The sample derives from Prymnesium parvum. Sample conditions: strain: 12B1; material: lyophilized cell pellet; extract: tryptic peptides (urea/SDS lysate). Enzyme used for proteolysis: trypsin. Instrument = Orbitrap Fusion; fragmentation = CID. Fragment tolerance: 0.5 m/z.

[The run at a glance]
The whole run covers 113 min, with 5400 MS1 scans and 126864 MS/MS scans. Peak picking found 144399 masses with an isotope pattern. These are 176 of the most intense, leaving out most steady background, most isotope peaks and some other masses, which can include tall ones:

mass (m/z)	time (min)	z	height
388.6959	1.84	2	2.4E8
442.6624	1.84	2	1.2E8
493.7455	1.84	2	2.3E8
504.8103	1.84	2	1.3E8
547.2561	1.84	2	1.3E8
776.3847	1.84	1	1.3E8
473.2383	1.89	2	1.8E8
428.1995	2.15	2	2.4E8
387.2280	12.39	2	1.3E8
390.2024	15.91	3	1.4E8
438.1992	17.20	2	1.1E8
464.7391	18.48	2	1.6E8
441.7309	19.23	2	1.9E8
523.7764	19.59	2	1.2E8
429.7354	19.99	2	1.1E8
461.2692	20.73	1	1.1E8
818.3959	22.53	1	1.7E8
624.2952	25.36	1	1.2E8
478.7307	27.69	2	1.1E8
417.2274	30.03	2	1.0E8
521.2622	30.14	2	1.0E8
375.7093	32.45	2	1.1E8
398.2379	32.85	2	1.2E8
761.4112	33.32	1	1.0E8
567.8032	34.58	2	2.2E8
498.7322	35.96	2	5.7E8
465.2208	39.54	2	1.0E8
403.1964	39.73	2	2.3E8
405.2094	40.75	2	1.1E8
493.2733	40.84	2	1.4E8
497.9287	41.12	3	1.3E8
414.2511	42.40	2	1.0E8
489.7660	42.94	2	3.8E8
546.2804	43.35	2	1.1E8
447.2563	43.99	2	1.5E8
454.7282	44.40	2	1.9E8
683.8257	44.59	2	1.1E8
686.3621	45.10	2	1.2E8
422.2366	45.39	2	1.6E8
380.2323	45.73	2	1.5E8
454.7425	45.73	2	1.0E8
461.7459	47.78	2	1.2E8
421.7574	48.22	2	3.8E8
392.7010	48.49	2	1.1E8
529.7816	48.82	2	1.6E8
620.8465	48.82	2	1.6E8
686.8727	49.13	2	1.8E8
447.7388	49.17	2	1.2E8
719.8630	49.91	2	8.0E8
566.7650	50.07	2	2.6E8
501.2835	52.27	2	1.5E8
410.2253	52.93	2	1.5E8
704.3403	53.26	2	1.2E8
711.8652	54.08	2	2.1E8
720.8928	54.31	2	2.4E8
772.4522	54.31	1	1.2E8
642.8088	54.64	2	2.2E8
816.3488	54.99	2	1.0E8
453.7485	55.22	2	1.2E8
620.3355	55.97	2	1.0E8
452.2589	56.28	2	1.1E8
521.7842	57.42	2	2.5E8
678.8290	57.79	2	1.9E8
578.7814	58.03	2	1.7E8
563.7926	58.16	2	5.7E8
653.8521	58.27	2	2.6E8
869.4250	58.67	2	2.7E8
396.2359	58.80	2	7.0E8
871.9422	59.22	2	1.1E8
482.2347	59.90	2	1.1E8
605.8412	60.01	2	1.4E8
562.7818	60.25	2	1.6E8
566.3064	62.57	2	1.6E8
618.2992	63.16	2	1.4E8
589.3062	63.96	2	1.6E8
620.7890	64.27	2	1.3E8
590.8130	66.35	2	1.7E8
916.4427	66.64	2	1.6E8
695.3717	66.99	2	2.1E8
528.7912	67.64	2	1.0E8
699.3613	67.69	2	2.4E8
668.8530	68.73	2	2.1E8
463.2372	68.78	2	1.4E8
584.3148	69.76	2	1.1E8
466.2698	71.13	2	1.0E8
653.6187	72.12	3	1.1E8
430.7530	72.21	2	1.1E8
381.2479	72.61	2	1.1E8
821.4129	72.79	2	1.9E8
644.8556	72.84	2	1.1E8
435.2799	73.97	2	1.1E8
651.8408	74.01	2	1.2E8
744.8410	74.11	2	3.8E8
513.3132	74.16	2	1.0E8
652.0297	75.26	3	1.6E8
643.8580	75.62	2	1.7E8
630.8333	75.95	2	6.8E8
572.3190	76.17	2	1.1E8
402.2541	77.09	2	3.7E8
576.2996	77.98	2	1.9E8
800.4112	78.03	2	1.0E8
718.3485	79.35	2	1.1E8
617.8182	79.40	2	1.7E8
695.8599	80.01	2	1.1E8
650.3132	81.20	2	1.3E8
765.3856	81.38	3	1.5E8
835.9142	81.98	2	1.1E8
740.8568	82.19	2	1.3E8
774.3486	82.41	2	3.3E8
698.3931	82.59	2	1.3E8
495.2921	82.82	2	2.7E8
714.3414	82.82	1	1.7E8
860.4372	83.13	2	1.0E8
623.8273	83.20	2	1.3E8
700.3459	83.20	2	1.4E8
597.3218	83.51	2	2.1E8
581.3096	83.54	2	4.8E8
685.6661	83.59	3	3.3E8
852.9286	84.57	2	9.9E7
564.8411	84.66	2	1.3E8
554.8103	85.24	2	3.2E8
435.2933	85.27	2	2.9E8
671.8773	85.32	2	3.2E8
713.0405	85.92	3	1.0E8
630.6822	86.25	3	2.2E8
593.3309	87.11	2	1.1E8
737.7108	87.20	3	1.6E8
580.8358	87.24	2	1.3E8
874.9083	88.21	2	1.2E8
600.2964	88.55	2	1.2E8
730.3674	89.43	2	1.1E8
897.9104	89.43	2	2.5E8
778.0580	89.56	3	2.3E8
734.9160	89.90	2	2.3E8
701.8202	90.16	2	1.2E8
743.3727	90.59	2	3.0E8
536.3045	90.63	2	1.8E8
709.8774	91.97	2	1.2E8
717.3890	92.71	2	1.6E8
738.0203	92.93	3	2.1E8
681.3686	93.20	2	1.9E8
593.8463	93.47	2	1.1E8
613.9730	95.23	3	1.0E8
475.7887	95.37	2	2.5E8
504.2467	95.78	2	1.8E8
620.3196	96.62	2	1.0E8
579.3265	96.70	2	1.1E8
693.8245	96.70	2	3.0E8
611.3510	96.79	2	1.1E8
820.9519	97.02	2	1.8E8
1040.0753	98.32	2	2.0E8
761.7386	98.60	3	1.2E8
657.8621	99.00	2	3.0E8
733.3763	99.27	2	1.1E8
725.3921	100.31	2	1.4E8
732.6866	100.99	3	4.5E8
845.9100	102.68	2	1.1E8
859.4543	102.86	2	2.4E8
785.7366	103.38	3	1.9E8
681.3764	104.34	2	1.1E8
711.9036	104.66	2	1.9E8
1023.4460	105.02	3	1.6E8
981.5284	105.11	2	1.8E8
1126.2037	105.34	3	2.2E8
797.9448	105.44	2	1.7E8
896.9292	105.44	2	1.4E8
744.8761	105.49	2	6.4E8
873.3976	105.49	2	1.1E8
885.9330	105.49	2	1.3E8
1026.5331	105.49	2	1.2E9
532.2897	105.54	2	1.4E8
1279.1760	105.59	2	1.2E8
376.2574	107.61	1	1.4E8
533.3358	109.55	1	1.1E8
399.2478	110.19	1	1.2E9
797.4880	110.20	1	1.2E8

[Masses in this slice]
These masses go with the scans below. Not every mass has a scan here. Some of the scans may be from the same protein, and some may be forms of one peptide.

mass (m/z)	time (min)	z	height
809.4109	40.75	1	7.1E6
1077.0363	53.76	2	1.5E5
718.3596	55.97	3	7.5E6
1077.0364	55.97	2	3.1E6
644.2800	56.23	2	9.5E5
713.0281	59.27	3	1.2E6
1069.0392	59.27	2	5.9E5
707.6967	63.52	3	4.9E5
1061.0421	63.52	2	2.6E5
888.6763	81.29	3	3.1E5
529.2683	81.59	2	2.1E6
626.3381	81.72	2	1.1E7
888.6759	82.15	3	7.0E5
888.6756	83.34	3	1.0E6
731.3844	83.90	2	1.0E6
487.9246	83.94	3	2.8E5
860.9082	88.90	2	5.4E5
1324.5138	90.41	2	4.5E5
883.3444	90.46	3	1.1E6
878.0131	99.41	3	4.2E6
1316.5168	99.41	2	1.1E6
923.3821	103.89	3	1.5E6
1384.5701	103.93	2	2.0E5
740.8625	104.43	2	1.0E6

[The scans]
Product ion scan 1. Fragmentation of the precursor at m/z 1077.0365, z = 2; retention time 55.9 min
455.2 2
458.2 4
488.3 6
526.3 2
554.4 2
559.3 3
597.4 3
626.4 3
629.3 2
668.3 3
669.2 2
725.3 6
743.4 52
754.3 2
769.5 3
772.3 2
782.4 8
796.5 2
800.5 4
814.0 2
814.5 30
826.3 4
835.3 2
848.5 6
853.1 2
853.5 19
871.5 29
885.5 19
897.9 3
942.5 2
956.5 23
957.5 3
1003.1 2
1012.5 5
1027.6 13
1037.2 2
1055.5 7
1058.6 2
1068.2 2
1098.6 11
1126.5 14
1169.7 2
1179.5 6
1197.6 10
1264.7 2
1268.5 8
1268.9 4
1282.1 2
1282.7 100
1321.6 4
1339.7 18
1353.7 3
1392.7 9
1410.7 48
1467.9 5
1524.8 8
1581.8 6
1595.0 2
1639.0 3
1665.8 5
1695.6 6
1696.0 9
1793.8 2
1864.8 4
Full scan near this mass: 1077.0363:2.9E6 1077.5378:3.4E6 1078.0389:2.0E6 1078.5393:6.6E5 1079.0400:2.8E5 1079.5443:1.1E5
Top candidate: AGVMVGGGGGGAP(+15.99)AAAAAAP(+15.99)AAGAAAAK
Certainty: weak
Protein: Uncharacterized protein (AB1Y20_000961, A0AB34KAM7), if the peptide is right
What each peak is:
b5	458.2
y6	488.3
b7-H2O	554.4
y7	559.3
b8	629.3
b9-H2O	668.3
y9 or b10	743.4
b11-H2O	782.4
y10-H2O	796.5
b11	800.5
y10	814.5
y23^2	848.5
b12-H2O	853.5
b12	871.5
y11	885.5
y24^2	897.9
y12	956.5
y12 iso1	957.5
y13	1027.6
b14	1055.5
y14	1098.6
b15	1126.5
b16-H2O	1179.5
b16	1197.6
y16-H2O	1264.7
b17	1268.5
y16	1282.7
b18-H2O	1321.6
b18	1339.7
y17	1353.7
b19-H2O	1392.7
y18	1410.7
y19	1467.9
y20	1524.8
y21	1581.8
b21	1595.0
y22	1639.0
b22	1665.8
y23	1696.0
b24	1793.8

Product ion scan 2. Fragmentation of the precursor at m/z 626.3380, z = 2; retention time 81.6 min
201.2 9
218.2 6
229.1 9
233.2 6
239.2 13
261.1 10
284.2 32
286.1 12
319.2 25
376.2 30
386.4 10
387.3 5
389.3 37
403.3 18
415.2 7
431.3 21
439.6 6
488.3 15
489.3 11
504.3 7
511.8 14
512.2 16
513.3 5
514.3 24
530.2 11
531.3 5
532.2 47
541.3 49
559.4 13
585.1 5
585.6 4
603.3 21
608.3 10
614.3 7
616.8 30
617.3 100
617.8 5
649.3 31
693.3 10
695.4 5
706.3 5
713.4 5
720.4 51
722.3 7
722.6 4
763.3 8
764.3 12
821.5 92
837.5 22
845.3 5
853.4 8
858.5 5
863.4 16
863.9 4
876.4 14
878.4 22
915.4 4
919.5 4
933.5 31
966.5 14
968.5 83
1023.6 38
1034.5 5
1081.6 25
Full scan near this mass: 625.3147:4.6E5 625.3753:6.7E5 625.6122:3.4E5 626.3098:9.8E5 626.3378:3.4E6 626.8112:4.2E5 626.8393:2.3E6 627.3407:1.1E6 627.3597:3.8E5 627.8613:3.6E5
Top candidate: VALFTAC(+57.02)IGTAK
Certainty: very strong
Protein: Uncharacterized protein (AB1Y20_000961, A0AB34KAM7)
What each peak is:
y2-NH3	201.2
y2	218.2
b3	284.2
y3	319.2
y4	376.2
a4	403.3
b4	431.3
y5	489.3
a5	504.3
b5-H2O	514.3
b5	532.2
y10^2	541.3
b6	603.3
prec-H2O^2	617.3
y6	649.3
y7	720.4
b7	763.3
y8	821.5
b8-H2O	858.5
b8	876.4
b9-H2O	915.4
b9	933.5
y9	968.5
b10	1034.5
y10	1081.6

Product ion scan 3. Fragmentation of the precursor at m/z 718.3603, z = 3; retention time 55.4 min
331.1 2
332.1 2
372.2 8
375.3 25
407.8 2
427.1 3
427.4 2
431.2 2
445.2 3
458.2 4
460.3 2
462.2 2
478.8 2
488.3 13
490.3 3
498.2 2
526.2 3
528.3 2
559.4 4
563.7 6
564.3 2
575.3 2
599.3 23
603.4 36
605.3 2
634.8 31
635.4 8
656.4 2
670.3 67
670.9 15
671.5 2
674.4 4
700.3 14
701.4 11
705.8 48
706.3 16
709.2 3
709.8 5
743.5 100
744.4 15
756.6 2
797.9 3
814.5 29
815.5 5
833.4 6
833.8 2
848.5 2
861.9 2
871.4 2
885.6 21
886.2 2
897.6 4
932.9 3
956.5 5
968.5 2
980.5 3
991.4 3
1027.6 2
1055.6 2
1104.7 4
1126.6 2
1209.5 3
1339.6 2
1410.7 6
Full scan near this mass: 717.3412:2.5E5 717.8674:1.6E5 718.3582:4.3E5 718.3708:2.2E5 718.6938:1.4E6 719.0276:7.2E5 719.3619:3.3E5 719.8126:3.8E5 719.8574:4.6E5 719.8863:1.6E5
Top candidate: AGVM(+15.99)VGGGGGGAPAAAAAAP(+15.99)AAGAAAAK
Certainty: very weak
Competing matches: AGVMVGGGGGGAP(+15.99)AAAAAAP(+15.99)AAGAAAAK (very weak)
The peaks do not settle the modification site.
Protein: Uncharacterized protein (AB1Y20_000961, A0AB34KAM7), if the peptide is right
What each peak is (first sequence):
y9^2	372.2
b4	375.3
y12^2	478.8
y6	488.3
y7	559.4
b15^2	563.7
b16^2	599.3
b17^2	634.8
b18^2	670.3
a9	674.4
b19^2	705.8
y9	743.5
y9 iso1	744.4
b21^2	797.9
y10	814.5
y10 iso1	815.5
b22^2	833.4
b23^2	861.9
y11	885.6
b24^2	897.6
y12	956.5
y13	1027.6
b14	1055.6
b15	1126.6
b19	1410.7

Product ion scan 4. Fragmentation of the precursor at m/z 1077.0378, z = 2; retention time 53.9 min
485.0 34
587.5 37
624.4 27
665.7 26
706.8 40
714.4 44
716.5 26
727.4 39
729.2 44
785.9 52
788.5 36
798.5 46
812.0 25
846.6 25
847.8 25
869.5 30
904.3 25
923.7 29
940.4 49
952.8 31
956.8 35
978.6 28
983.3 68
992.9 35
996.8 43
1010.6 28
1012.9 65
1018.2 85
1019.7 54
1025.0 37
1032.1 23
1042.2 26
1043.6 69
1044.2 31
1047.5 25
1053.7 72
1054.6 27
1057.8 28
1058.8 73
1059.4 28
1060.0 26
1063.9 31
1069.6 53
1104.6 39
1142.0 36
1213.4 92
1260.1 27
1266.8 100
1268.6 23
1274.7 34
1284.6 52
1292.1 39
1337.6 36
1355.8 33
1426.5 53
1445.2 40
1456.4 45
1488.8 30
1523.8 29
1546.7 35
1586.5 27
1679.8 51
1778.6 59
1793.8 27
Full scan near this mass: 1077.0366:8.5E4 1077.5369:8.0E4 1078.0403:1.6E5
Top candidate: AGVM(+15.99)VGGGGGGAP(+15.99)AAAAAAPAAGAAAAK
Certainty: weak
Protein: Uncharacterized protein (AB1Y20_000961, A0AB34KAM7), if the peptide is right
What each peak is:
y9	727.4
y10	798.5
y22^2	812.0
y11	869.5
y12	940.4
y26^2	1012.9
b16	1213.4
y16	1266.8
b17	1284.6
y17	1337.6
b19	1426.5
b20	1523.8
y23	1679.8
y24	1778.6
b24	1793.8

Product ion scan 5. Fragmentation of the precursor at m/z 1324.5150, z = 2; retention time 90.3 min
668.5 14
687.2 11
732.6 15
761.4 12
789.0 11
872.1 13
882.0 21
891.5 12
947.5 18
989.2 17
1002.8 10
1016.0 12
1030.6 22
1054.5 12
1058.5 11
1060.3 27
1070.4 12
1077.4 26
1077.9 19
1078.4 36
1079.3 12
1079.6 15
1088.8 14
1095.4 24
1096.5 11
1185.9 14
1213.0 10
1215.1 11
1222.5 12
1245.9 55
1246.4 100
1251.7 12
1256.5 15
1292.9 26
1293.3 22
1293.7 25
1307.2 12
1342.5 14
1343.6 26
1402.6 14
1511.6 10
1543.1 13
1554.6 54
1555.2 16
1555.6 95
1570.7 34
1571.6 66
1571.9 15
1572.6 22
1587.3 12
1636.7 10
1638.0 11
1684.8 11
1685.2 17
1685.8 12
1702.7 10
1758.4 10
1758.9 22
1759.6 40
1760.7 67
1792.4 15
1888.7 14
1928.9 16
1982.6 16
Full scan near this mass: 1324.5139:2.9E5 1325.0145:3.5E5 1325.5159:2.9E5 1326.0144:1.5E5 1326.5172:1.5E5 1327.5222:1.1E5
Top candidate: ASPMGDMAEGMPDC(+57.02)EGPTM(+15.99)YDLEK
Certainty: moderate
Competing matches: ASPMGDMAEGM(+15.99)PDC(+57.02)EGPTMYDLEK (very weak)
The peaks do not settle the modification site.
Protein: Uncharacterized protein (AB1Y20_000961, A0AB34KAM7)
What each peak is (first sequence):
b8	761.4
b10	947.5
b11	1078.4
b11 iso1	1079.3
y22^2	1245.9
y13	1570.7
b16	1636.7
y14-NH3	1684.8
y15	1758.9

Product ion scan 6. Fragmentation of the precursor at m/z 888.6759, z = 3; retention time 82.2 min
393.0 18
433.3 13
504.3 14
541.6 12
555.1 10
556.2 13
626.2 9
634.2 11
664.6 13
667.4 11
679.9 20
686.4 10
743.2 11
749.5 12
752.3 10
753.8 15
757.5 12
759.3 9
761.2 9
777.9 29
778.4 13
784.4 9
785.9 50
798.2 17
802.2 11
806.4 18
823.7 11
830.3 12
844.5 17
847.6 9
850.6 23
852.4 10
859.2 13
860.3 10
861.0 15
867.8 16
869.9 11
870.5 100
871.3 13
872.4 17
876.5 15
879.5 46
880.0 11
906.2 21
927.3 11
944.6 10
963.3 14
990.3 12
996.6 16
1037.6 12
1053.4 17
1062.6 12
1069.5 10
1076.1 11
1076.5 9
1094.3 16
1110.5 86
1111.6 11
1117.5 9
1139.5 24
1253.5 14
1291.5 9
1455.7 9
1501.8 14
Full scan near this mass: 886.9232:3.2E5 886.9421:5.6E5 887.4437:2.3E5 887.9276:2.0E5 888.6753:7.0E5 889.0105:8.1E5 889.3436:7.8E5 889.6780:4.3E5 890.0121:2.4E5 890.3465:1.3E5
Top candidate: ASPMGDM(+15.99)AEGMPDC(+57.02)EGPTM(+15.99)YDLEK
Certainty: moderate
Competing matches: ASPMGDM(+15.99)AEGM(+15.99)PDC(+57.02)EGPTMYDLEK (very weak); ASPMGDMAEGM(+15.99)PDC(+57.02)EGPTM(+15.99)YDLEK (very weak)
The peaks do not settle the modification site.
Protein: Uncharacterized protein (AB1Y20_000961, A0AB34KAM7)
What each peak is (first sequence):
y4	504.3
y5	667.4
y11^2	679.9
y13^2	785.9
b15^2	798.2
y15^2	879.5
b9	906.2
y16^2	944.6
b10	963.3
y18^2	1053.4
y9	1069.5
b11	1094.3
y19^2	1110.5
y20^2	1139.5
y22^2	1253.5

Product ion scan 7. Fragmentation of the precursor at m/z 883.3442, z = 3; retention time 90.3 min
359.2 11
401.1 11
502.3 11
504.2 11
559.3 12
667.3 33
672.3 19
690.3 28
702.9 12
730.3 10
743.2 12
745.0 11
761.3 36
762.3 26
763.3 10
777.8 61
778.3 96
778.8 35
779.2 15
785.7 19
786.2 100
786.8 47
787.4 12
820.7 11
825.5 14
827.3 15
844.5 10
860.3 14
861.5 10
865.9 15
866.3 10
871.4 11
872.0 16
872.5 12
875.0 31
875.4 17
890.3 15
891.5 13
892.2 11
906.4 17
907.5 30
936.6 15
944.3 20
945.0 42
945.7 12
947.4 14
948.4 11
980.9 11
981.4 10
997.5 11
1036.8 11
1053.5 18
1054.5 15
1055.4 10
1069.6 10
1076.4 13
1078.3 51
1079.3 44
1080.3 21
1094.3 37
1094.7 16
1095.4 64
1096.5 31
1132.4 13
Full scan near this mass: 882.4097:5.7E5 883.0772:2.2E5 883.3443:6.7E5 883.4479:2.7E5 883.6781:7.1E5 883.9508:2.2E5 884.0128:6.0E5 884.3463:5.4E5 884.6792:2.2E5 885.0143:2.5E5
Top candidate: ASPMGDMAEGM(+15.99)PDC(+57.02)EGPTMYDLEK
Certainty: strong
Protein: Uncharacterized protein (AB1Y20_000961, A0AB34KAM7)
What each peak is:
a4	359.2
y4	504.2
b6	559.3
y5	667.3
b7	690.3
b8	761.3
y13^2	778.3
b17^2	875.4
b9	890.3
y16^2	944.3
b10	947.4
y9	1053.5
y9 iso1	1054.5
b11-H2O	1076.4
b11	1094.3

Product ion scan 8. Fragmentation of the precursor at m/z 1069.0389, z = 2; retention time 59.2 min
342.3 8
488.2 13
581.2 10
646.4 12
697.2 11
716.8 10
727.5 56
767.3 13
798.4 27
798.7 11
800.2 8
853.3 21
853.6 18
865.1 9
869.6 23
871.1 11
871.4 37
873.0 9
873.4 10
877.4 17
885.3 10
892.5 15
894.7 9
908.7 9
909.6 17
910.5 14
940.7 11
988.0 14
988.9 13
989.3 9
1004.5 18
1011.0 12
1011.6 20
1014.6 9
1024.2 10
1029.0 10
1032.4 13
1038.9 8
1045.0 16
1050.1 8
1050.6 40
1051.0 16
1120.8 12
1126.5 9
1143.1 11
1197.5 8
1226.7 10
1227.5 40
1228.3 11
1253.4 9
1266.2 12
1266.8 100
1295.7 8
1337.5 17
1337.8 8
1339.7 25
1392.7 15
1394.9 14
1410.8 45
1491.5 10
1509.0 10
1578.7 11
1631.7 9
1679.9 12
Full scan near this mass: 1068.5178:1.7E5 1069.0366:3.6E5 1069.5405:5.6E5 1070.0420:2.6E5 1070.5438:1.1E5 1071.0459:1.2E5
Top candidate: AGVMVGGGGGGAP(+15.99)AAAAAAPAAGAAAAK
Certainty: strong
Protein: Uncharacterized protein (AB1Y20_000961, A0AB34KAM7)
What each peak is:
y4-H2O	342.3
y6	488.2
y9	727.5
y10	798.4
y11	869.6
b12	871.4
y12	940.7
y13	1011.6
b15	1126.5
b16	1197.5
y16	1266.8
y17	1337.8
b18	1339.7
b19-H2O	1392.7
y18	1394.9
b19	1410.8
b21	1578.7
b22-H2O	1631.7
y23	1679.9

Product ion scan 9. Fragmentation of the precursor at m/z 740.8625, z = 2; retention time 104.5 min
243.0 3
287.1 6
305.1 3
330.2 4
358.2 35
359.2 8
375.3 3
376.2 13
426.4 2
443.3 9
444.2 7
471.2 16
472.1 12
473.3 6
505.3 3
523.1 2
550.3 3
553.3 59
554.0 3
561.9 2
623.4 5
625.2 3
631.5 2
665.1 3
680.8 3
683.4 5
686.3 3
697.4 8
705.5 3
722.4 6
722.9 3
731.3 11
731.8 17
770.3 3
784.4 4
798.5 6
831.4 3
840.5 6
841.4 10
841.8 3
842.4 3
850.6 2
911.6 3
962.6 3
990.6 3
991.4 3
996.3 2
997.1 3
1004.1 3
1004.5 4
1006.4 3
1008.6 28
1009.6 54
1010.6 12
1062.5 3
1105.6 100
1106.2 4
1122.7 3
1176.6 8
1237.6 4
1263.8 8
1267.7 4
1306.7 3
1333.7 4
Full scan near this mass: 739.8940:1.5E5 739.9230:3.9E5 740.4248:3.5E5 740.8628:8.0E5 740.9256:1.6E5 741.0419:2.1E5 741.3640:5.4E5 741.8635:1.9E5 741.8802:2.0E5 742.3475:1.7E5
Top candidate: GC(+57.02)SAPPLTFDFIR
Certainty: very strong
Protein: Hypoxanthine phosphoribosyltransferase (AB1Y20_008214, A0AB34IWJ2)
What each peak is:
b3-H2O	287.1
b3	305.1
b4-H2O	358.2
b4-H2O iso1	359.2
b4	376.2
y4	550.3
y9^2	553.3
b7	683.4
y5	697.4
prec-H2O^2	731.8
b8	784.4
y6	798.5
y7	911.6
y8-H2O	990.6
y8	1008.6
y9	1105.6
y10	1176.6
y11	1263.8
b12	1306.7

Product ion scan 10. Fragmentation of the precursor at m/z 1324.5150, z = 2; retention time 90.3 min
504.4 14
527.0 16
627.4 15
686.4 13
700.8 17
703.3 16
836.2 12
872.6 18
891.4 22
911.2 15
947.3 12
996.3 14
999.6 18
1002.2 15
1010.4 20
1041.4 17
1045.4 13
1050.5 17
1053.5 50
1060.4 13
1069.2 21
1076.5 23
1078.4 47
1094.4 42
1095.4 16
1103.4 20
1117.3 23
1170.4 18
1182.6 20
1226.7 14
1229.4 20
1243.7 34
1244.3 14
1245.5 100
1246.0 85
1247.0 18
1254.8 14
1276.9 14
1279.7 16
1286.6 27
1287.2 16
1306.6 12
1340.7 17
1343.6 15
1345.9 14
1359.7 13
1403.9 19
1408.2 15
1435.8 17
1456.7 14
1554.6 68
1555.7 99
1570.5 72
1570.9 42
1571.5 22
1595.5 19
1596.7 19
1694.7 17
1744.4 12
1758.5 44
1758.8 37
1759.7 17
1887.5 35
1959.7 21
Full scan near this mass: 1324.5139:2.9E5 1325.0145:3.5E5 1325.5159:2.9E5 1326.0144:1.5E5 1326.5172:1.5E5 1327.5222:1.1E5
Same neutral mass as scan 7, at another charge and at about the same time. Recurring here: scan 7's b10, b11, y4 and y9.
Top candidate: ASPMGDMAEGM(+15.99)PDC(+57.02)EGPTMYDLEK
Certainty: very strong
Protein: Uncharacterized protein (AB1Y20_000961, A0AB34KAM7)
What each peak is:
y4	504.4
b10	947.3
y18^2	1045.4
y9	1053.5
b11-H2O	1076.5
b11	1094.4
b11 iso1	1095.4
y19^2	1103.4
y10	1182.6
y22^2	1245.5
y13	1554.6
b15	1595.5
b15 iso1	1596.7
y15	1758.8
y15 iso1	1759.7
y16	1887.5

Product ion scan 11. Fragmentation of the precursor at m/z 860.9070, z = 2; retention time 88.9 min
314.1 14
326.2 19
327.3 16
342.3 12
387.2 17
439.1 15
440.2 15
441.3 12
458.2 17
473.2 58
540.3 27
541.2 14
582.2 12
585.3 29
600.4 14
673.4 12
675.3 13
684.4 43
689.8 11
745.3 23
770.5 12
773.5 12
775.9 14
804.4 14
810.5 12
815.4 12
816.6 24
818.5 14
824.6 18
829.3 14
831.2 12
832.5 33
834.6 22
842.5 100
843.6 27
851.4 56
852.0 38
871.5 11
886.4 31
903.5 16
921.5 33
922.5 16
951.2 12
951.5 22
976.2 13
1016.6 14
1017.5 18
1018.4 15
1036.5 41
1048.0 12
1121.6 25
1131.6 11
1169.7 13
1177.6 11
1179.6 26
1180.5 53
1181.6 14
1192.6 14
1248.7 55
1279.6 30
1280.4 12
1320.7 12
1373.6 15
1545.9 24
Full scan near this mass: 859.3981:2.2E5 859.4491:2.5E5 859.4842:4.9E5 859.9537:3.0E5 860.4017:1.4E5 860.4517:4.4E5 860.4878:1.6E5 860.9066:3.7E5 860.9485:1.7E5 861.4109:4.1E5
Top candidate: EAAEGAAAVFTMVPNDK
Certainty: very strong
Protein: 3-hydroxyisobutyrate dehydrogenase (AB1Y20_014971, A0AB34JWG7)
What each peak is:
b5-H2O	440.2
b5	458.2
y4	473.2
b7-H2O	582.2
b7	600.4
b9	770.5
y7	804.4
prec-H2O^2	851.4
y8	951.5
y10	1121.6
b12-H2O	1131.6
y11	1192.6
b13	1248.7
y13	1320.7

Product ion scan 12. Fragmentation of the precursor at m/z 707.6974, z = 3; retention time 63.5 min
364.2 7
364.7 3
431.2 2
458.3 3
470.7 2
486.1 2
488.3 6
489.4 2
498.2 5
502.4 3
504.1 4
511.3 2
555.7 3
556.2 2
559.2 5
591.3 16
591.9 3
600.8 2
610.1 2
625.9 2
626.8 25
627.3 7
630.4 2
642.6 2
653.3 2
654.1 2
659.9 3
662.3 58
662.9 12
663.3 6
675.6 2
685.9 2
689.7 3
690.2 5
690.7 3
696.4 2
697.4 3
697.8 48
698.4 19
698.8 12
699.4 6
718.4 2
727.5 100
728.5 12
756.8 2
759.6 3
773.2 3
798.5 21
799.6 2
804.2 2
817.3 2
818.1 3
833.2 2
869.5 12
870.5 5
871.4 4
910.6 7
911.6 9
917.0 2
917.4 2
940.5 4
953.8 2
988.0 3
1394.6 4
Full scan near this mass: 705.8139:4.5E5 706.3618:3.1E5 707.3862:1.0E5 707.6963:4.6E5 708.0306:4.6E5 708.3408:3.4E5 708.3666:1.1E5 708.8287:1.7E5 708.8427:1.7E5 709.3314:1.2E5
Relative to scan 8, the neutral mass is about 15.99 Da lighter. The peaks in common include that scan's b12, y6, y9, y10, y11 and y12. Shifted by that mass: scan 8's b19 to 1394.6.
Top candidate: AGVMVGGGGGGAPAAAAAAPAAGAAAAK
Certainty: strong
Protein: Uncharacterized protein (AB1Y20_000961, A0AB34KAM7)
What each peak is:
y9^2	364.2
b5	458.3
y6	488.3
y6 iso1	489.4
b15^2	555.7
y7	559.2
b16^2	591.3
b17^2	626.8
y8	630.4
b18^2	662.3
b19^2	697.8
y19^2	718.4
y9	727.5
y9 iso1	728.5
y10	798.5
y10 iso1	799.6
y11	869.5
y11 iso1	870.5
b12	871.4
b25^2	917.0
y12	940.5
b19	1394.6

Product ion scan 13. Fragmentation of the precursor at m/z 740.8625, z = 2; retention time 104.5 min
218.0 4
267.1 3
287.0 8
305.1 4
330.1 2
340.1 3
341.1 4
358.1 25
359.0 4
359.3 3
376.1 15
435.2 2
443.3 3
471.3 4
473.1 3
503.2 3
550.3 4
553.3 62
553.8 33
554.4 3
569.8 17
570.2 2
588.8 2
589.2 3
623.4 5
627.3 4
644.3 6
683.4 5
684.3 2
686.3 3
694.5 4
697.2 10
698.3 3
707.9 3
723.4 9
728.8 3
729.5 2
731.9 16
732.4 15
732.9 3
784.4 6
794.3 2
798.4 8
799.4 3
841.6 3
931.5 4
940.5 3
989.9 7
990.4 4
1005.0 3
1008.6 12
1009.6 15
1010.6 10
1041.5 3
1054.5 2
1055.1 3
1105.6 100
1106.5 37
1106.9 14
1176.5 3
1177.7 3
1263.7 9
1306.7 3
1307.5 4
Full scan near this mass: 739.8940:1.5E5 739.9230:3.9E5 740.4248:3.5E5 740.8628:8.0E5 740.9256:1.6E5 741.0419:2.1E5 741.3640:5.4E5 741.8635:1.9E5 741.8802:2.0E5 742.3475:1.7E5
The same precursor as scan 9 and at about the same time. Shared peaks include scan 9's b12, y4, y5, y6, y8, y9, y9^2 and y11.
Top candidate: GC(+57.02)SAPPLTFDFIR
Certainty: very strong
Protein: Hypoxanthine phosphoribosyltransferase (AB1Y20_008214, A0AB34IWJ2)
What each peak is:
b2	218.0
b3-H2O	287.0
b3	305.1
b4-H2O	358.1
b4-H2O iso1	359.0
b4	376.1
y3	435.2
b5	473.1
y4	550.3
y9^2	553.3
b6	570.2
b7	683.4
b7 iso1	684.3
y5	697.2
y5 iso1	698.3
prec-H2O^2	731.9
b8	784.4
y6	798.4
y6 iso1	799.4
b9	931.5
y8	1008.6
y9	1105.6
y9 iso1	1106.5
y11	1263.7
b12	1306.7

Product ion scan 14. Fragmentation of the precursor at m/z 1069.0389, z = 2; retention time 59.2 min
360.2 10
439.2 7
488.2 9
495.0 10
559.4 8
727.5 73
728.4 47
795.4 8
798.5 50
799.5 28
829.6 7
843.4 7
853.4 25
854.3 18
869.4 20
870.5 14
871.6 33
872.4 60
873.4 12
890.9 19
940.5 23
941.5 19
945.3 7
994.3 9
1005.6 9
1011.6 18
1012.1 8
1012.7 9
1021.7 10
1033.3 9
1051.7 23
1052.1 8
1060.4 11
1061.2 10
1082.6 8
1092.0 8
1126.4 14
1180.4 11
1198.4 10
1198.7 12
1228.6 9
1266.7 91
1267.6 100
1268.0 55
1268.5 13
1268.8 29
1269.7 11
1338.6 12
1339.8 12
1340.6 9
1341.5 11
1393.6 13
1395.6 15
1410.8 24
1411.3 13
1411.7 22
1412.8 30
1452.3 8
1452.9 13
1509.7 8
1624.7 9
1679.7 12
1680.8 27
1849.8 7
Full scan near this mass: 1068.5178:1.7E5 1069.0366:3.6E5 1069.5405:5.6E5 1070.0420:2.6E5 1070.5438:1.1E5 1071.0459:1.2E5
The same precursor as scan 8 and at about the same time. The peaks in common include scan 8's y6, y9, y10, y11, y12, y13, y16 and y23.
Top candidate: AGVMVGGGGGGAP(+15.99)AAAAAAPAAGAAAAK
Certainty: moderate
Competing matches: AGVM(+15.99)VGGGGGGAPAAAAAAPAAGAAAAK (very weak)
The peaks do not settle the modification site.
Protein: Uncharacterized protein (AB1Y20_000961, A0AB34KAM7)
What each peak is (first sequence):
y4	360.2
y6	488.2
y7	559.4
y9	727.5
y10	798.5
y10 iso1	799.5
a12	843.4
b12-H2O	853.4
y11	869.4
y11 iso1	870.5
b12	871.6
y12	940.5
y13	1011.6
y14	1082.6
b15	1126.4
y16	1266.7
b19	1410.8
y23	1679.7

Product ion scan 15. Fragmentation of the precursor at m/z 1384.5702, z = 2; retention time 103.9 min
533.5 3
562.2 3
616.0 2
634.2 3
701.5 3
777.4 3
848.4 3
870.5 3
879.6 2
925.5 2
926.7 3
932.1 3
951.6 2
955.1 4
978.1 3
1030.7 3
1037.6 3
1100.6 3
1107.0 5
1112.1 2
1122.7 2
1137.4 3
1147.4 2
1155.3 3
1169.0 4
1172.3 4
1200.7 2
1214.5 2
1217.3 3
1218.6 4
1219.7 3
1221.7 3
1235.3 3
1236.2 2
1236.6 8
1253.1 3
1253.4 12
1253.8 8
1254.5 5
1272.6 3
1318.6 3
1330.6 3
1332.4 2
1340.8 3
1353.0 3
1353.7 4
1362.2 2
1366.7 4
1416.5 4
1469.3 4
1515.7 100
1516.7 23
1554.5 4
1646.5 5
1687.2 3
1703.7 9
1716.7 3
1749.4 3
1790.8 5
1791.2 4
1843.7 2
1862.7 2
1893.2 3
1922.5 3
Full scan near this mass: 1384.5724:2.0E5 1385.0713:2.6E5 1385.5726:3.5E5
Top candidate: AM(+15.99)VDAC(+57.02)NEASGMPGFNYAC(+57.02)DFVTPK
Certainty: strong
Protein: Uncharacterized protein (AB1Y20_000961, A0AB34KAM7)
What each peak is:
y7-H2O	848.4
b9	978.1
y9	1100.6
y10	1214.5
b12-H2O	1235.3
b12-H2O iso1	1236.2
b12-NH3	1236.6
b12	1253.4
b13-H2O	1332.4
y13	1515.7
y13 iso1	1516.7
b15	1554.5
y15	1703.7
y16	1790.8
y17-H2O	1843.7

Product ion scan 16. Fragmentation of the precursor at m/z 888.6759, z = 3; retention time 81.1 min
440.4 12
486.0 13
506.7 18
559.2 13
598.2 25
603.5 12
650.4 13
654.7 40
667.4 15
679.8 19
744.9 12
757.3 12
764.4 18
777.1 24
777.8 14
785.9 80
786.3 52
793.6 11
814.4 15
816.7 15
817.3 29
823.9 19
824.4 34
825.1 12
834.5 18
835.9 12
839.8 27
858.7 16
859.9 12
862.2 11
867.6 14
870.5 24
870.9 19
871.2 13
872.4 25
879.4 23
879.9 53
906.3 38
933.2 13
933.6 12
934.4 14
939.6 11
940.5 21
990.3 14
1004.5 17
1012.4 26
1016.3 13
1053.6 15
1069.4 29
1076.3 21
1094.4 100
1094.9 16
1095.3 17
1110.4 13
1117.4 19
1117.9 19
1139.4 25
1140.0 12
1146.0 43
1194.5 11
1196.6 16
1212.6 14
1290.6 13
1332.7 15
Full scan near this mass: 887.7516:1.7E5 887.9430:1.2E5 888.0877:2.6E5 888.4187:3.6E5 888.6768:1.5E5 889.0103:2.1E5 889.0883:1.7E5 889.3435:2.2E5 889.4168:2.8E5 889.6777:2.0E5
Relative to scan 10, this peptide measures about 15.99 Da heavier. Shared peaks include scan 10's b11. Shifted by that mass, divided by the ion's charge: that scan's y9 to 1069.4, y18^2 to 1053.6.
Top candidate: ASPMGDM(+15.99)AEGMPDC(+57.02)EGPTM(+15.99)YDLEK
Certainty: strong
Competing matches: ASPM(+15.99)GDMAEGMPDC(+57.02)EGPTM(+15.99)YDLEK (very weak)
The peaks do not settle the modification site.
Protein: Uncharacterized protein (AB1Y20_000961, A0AB34KAM7)
What each peak is (first sequence):
y8^2	506.7
b6	559.2
y11^2	679.8
y13^2	785.9
y6	814.4
y15^2	879.9
b9	906.3
y8	1012.4
y18^2	1053.6
y9	1069.4
b11-H2O	1076.3
b11	1094.4
y20^2	1139.4

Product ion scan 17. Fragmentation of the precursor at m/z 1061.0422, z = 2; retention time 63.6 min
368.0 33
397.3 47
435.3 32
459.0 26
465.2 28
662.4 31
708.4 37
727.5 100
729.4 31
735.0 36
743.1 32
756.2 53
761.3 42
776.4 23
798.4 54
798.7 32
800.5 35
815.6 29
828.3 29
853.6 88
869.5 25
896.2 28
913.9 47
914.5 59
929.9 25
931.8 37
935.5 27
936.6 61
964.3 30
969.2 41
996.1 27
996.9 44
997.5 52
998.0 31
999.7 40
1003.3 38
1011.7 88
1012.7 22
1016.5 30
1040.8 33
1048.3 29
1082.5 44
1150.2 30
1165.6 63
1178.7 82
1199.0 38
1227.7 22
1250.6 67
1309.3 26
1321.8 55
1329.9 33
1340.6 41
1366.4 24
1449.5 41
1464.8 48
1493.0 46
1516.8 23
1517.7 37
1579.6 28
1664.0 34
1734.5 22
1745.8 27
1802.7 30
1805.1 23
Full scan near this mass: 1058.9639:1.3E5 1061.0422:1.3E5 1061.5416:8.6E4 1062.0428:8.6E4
The same neutral mass as scan 12, at another charge and at about the same time. Recurring here: that scan's y9, y10 and y11.
Top candidate: AGVMVGGGGGGAPAAAAAAPAAGAAAAK
Certainty: strong
Protein: Uncharacterized protein (AB1Y20_000961, A0AB34KAM7)
What each peak is:
y9	727.5
y10	798.4
b11	800.5
y11	869.5
y26^2	997.5
y13	1011.7
y13 iso1	1012.7
y14	1082.5
y16	1250.6
y17	1321.8
y20	1493.0
y23	1664.0
y24-NH3	1745.8

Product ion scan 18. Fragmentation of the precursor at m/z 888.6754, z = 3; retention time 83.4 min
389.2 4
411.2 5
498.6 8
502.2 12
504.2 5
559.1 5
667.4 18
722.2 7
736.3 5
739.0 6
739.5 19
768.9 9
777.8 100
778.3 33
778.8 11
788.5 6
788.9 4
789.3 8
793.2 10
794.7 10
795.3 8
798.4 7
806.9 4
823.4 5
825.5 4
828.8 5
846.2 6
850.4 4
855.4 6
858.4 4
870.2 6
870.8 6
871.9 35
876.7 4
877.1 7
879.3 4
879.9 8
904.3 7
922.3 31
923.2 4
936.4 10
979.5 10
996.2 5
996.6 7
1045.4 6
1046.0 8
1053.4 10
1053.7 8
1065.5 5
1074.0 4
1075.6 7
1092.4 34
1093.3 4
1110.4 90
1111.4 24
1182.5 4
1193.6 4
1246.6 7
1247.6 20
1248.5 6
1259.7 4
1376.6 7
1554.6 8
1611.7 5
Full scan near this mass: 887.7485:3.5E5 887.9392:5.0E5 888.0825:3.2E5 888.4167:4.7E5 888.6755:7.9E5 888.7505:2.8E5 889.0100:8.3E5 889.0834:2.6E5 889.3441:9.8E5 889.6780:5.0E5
Compared with scan 10, this peptide measures about 15.99 Da heavier. Shared peaks include scan 10's y4, y9, y10, y13 and y18^2. Moved by the same mass: that scan's b11 to 1110.4, b15 to 1611.7.
Top candidate: ASPM(+15.99)GDM(+15.99)AEGMPDC(+57.02)EGPTMYDLEK
Certainty: very strong
Protein: Uncharacterized protein (AB1Y20_000961, A0AB34KAM7)
What each peak is:
y3	389.2
y8^2	498.6
y4	504.2
y5	667.4
b7	722.2
y13-H2O^2	768.9
y13^2	777.8
b8	793.2
y6	798.4
y15^2	871.9
b9-H2O	904.3
b9	922.3
b9 iso1	923.2
y16^2	936.4
b10 or y8-NH3	979.5
y8	996.6
y18^2	1045.4
y9	1053.4
b11-H2O	1092.4
b11-H2O iso1	1093.3
b11	1110.4
b11 iso1	1111.4
y10	1182.5
b23^2	1259.7
y13	1554.6
b15	1611.7

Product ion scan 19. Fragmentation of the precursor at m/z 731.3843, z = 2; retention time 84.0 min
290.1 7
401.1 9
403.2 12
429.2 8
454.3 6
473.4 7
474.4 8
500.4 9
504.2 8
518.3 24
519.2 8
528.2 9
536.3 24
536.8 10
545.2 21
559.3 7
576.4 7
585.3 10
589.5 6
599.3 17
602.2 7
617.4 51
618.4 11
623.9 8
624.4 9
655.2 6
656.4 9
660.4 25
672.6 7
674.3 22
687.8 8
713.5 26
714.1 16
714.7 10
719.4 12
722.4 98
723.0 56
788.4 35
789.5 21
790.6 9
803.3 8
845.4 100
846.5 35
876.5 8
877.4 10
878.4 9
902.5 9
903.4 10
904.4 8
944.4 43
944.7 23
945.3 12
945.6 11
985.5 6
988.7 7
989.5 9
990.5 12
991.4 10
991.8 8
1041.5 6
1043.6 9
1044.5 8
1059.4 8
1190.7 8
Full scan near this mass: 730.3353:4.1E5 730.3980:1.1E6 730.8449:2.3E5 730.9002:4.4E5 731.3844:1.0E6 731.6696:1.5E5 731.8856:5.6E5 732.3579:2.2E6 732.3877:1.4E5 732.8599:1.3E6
Top candidate: LASFVVGGADAAIDR
Certainty: very strong
Protein: 3-hydroxyisobutyrate dehydrogenase (AB1Y20_014971, A0AB34JWG7)
What each peak is:
y2	290.1
b4-H2O	401.1
y3	403.2
y4	474.4
b5-H2O	500.4
b5	518.3
b5 iso1	519.2
y5	545.2
a6	589.5
b6-H2O	599.3
b6	617.4
b6 iso1	618.4
b7-H2O	656.4
y6	660.4
b7	674.3
b8-H2O or y7-H2O	713.5
prec-H2O^2	722.4
y8	788.4
y8 iso1	789.5
y9	845.4
y9 iso1	846.5
y10	944.4
b11	988.7
b12-H2O	1041.5
y11	1043.6
b12	1059.4
y12	1190.7

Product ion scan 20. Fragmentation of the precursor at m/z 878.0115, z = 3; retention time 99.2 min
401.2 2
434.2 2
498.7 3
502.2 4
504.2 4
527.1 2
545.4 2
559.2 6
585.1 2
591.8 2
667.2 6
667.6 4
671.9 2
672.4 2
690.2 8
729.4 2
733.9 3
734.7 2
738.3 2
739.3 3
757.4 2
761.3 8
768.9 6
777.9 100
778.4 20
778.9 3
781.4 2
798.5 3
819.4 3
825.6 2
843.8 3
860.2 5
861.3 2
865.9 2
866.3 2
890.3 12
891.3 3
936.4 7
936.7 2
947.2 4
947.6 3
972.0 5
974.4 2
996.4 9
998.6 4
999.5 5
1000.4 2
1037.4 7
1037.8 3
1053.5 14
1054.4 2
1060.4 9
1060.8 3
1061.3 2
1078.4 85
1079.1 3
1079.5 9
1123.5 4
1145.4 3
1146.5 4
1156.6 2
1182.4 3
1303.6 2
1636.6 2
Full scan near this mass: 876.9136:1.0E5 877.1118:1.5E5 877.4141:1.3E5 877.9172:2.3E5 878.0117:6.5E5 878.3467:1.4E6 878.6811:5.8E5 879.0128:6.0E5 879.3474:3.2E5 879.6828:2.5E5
Relative to scan 7, the neutral mass is about 16.00 Da lighter. Shared peaks include that scan's b7, b8, b9, b10, y4, y5, y9 and y13^2. Moved by the same mass, divided by the ion's charge: scan 7's b11 to 1078.4, y16^2 to 936.4.
Top candidate: ASPMGDMAEGMPDC(+57.02)EGPTMYDLEK
Certainty: very strong
Protein: Uncharacterized protein (AB1Y20_000961, A0AB34KAM7)
What each peak is:
y8^2	498.7
y4	504.2
b6	559.2
y10^2	591.8
y5	667.2
y11^2	671.9
b7	690.2
b8	761.3
y13-H2O^2	768.9
y13^2	777.9
b9	890.3
b9 iso1	891.3
y16^2	936.4
b10	947.2
y17^2	972.0
y8	996.4
y18^2	1037.4
y9	1053.5
y9 iso1	1054.4
b11-H2O	1060.4
b11	1078.4
y20^2	1123.5
b16	1636.6

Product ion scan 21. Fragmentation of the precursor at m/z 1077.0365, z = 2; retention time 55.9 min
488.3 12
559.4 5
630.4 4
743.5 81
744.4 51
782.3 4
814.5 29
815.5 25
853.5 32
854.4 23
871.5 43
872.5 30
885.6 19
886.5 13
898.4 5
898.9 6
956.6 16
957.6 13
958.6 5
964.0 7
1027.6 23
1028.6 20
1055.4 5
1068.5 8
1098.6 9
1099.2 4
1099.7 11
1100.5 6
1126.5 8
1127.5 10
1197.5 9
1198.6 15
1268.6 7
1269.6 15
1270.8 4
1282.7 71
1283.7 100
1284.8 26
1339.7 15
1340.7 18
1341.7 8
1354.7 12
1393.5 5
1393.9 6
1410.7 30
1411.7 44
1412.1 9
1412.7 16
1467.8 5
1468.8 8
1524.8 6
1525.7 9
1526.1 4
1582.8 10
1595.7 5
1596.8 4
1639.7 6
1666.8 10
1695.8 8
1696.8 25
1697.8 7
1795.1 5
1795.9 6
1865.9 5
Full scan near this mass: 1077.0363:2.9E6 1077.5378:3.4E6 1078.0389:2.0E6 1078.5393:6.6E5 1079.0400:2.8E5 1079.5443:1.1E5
Top candidate: AGVMVGGGGGGAP(+15.99)AAAAAAP(+15.99)AAGAAAAK
Certainty: weak
Protein: Uncharacterized protein (AB1Y20_000961, A0AB34KAM7), if the peptide is right
What each peak is:
y6	488.3
y7	559.4
y8	630.4
y9	743.5
b11-H2O	782.3
y10	814.5
b12-H2O	853.5
b12	871.5
b12 iso1	872.5
y11	885.6
y11 iso1	886.5
y12	956.6
y13	1027.6
b14	1055.4
y14	1098.6
b15	1126.5
b16	1197.5
b17	1268.6
y16	1282.7
b18	1339.7
b19 or y18	1410.7
y19	1467.8
y20	1524.8
y23	1695.8

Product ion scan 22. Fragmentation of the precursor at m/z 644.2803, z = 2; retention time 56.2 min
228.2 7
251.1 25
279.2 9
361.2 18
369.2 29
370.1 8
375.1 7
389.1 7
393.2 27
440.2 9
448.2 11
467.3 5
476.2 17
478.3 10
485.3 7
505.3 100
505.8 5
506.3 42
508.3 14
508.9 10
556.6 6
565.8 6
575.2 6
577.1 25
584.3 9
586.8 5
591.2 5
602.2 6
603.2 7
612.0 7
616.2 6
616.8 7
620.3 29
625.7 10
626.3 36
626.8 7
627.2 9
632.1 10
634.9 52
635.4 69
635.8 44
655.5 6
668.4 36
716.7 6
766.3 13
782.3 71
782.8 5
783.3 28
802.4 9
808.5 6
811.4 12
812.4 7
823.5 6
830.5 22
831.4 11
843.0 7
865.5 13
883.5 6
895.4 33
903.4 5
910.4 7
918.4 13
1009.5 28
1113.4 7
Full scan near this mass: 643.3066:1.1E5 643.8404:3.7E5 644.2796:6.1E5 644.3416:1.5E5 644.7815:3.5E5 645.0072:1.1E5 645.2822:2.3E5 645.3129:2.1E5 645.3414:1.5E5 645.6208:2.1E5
Top candidate: DYNLNYGSGER
Certainty: very strong
Protein: Hypoxanthine phosphoribosyltransferase (AB1Y20_008214, A0AB34IWJ2)
What each peak is:
a2	251.1
b2	279.2
y3	361.2
b3-H2O	375.1
b3	393.2
y4	448.2
a4	478.3
y5	505.3
y10^2	586.8
b5-H2O	602.2
b5-NH3	603.2
b5	620.3
prec-H2O^2	635.4
y6	668.4
b6-NH3	766.3
y7	782.3
b7-NH3	823.5
y8	895.4
b8-NH3	910.4
y9	1009.5
b10	1113.4

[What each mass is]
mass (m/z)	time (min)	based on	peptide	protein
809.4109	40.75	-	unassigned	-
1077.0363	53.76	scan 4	AGVM(+15.99)VGGGGGGAP(+15.99)AAAAAAPAAGAAAAK (only a guess)	Uncharacterized protein (A0AB34KAM7), if the peptide is right
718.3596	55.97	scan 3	AGVM(+15.99)VGGGGGGAPAAAAAAP(+15.99)AAGAAAAK (only a guess)	Uncharacterized protein (A0AB34KAM7), if the peptide is right
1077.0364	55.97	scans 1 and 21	AGVMVGGGGGGAP(+15.99)AAAAAAP(+15.99)AAGAAAAK (only a guess)	Uncharacterized protein (A0AB34KAM7), if the peptide is right
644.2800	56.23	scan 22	DYNLNYGSGER	Hypoxanthine phosphoribosyltransferase (A0AB34IWJ2)
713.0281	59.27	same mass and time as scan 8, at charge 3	AGVMVGGGGGGAP(+15.99)AAAAAAPAAGAAAAK	Uncharacterized protein (A0AB34KAM7)
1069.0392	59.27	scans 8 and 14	AGVMVGGGGGGAP(+15.99)AAAAAAPAAGAAAAK	Uncharacterized protein (A0AB34KAM7)
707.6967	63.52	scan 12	AGVMVGGGGGGAPAAAAAAPAAGAAAAK	Uncharacterized protein (A0AB34KAM7)
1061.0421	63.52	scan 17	AGVMVGGGGGGAPAAAAAAPAAGAAAAK	Uncharacterized protein (A0AB34KAM7)
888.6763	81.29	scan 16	ASPMGDM(+15.99)AEGMPDC(+57.02)EGPTM(+15.99)YDLEK (site uncertain)	Uncharacterized protein (A0AB34KAM7)
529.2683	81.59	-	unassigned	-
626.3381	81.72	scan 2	VALFTAC(+57.02)IGTAK	Uncharacterized protein (A0AB34KAM7)
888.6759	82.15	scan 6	ASPMGDM(+15.99)AEGMPDC(+57.02)EGPTM(+15.99)YDLEK (site uncertain)	Uncharacterized protein (A0AB34KAM7)
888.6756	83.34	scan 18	ASPM(+15.99)GDM(+15.99)AEGMPDC(+57.02)EGPTMYDLEK	Uncharacterized protein (A0AB34KAM7)
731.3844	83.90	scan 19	LASFVVGGADAAIDR	3-hydroxyisobutyrate dehydrogenase (A0AB34JWG7)
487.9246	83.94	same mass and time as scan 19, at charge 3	LASFVVGGADAAIDR	3-hydroxyisobutyrate dehydrogenase (A0AB34JWG7)
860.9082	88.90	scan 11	EAAEGAAAVFTMVPNDK	3-hydroxyisobutyrate dehydrogenase (A0AB34JWG7)
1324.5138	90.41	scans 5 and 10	ASPMGDMAEGM(+15.99)PDC(+57.02)EGPTMYDLEK	Uncharacterized protein (A0AB34KAM7)
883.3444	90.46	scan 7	ASPMGDMAEGM(+15.99)PDC(+57.02)EGPTMYDLEK	Uncharacterized protein (A0AB34KAM7)
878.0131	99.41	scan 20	ASPMGDMAEGMPDC(+57.02)EGPTMYDLEK	Uncharacterized protein (A0AB34KAM7)
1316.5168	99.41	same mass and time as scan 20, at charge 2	ASPMGDMAEGMPDC(+57.02)EGPTMYDLEK	Uncharacterized protein (A0AB34KAM7)
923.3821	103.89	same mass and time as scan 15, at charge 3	AM(+15.99)VDAC(+57.02)NEASGMPGFNYAC(+57.02)DFVTPK	Uncharacterized protein (A0AB34KAM7)
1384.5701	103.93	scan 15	AM(+15.99)VDAC(+57.02)NEASGMPGFNYAC(+57.02)DFVTPK	Uncharacterized protein (A0AB34KAM7)
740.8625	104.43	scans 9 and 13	GC(+57.02)SAPPLTFDFIR	Hypoxanthine phosphoribosyltransferase (A0AB34IWJ2)

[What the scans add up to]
- Scans 2, 5, 6, 7, 8, 10, 12, 14, 15, 16, 17, 18 and 20: 4 peptides of Uncharacterized protein (AB1Y20_000961, A0AB34KAM7). These scans cover residues 20-108 of its 127 residues. Scans 1, 3, 4 and 21 may belong here too.
- Scans 9, 13 and 22: 2 peptides of Hypoxanthine phosphoribosyltransferase (AB1Y20_008214, A0AB34IWJ2). These scans cover residues 80-90 and 118-130 of its 256 residues.
- Scans 11 and 19: 2 peptides of 3-hydroxyisobutyrate dehydrogenase (AB1Y20_014971, A0AB34JWG7). These scans cover residues 82-98 and 160-174 of its 344 residues.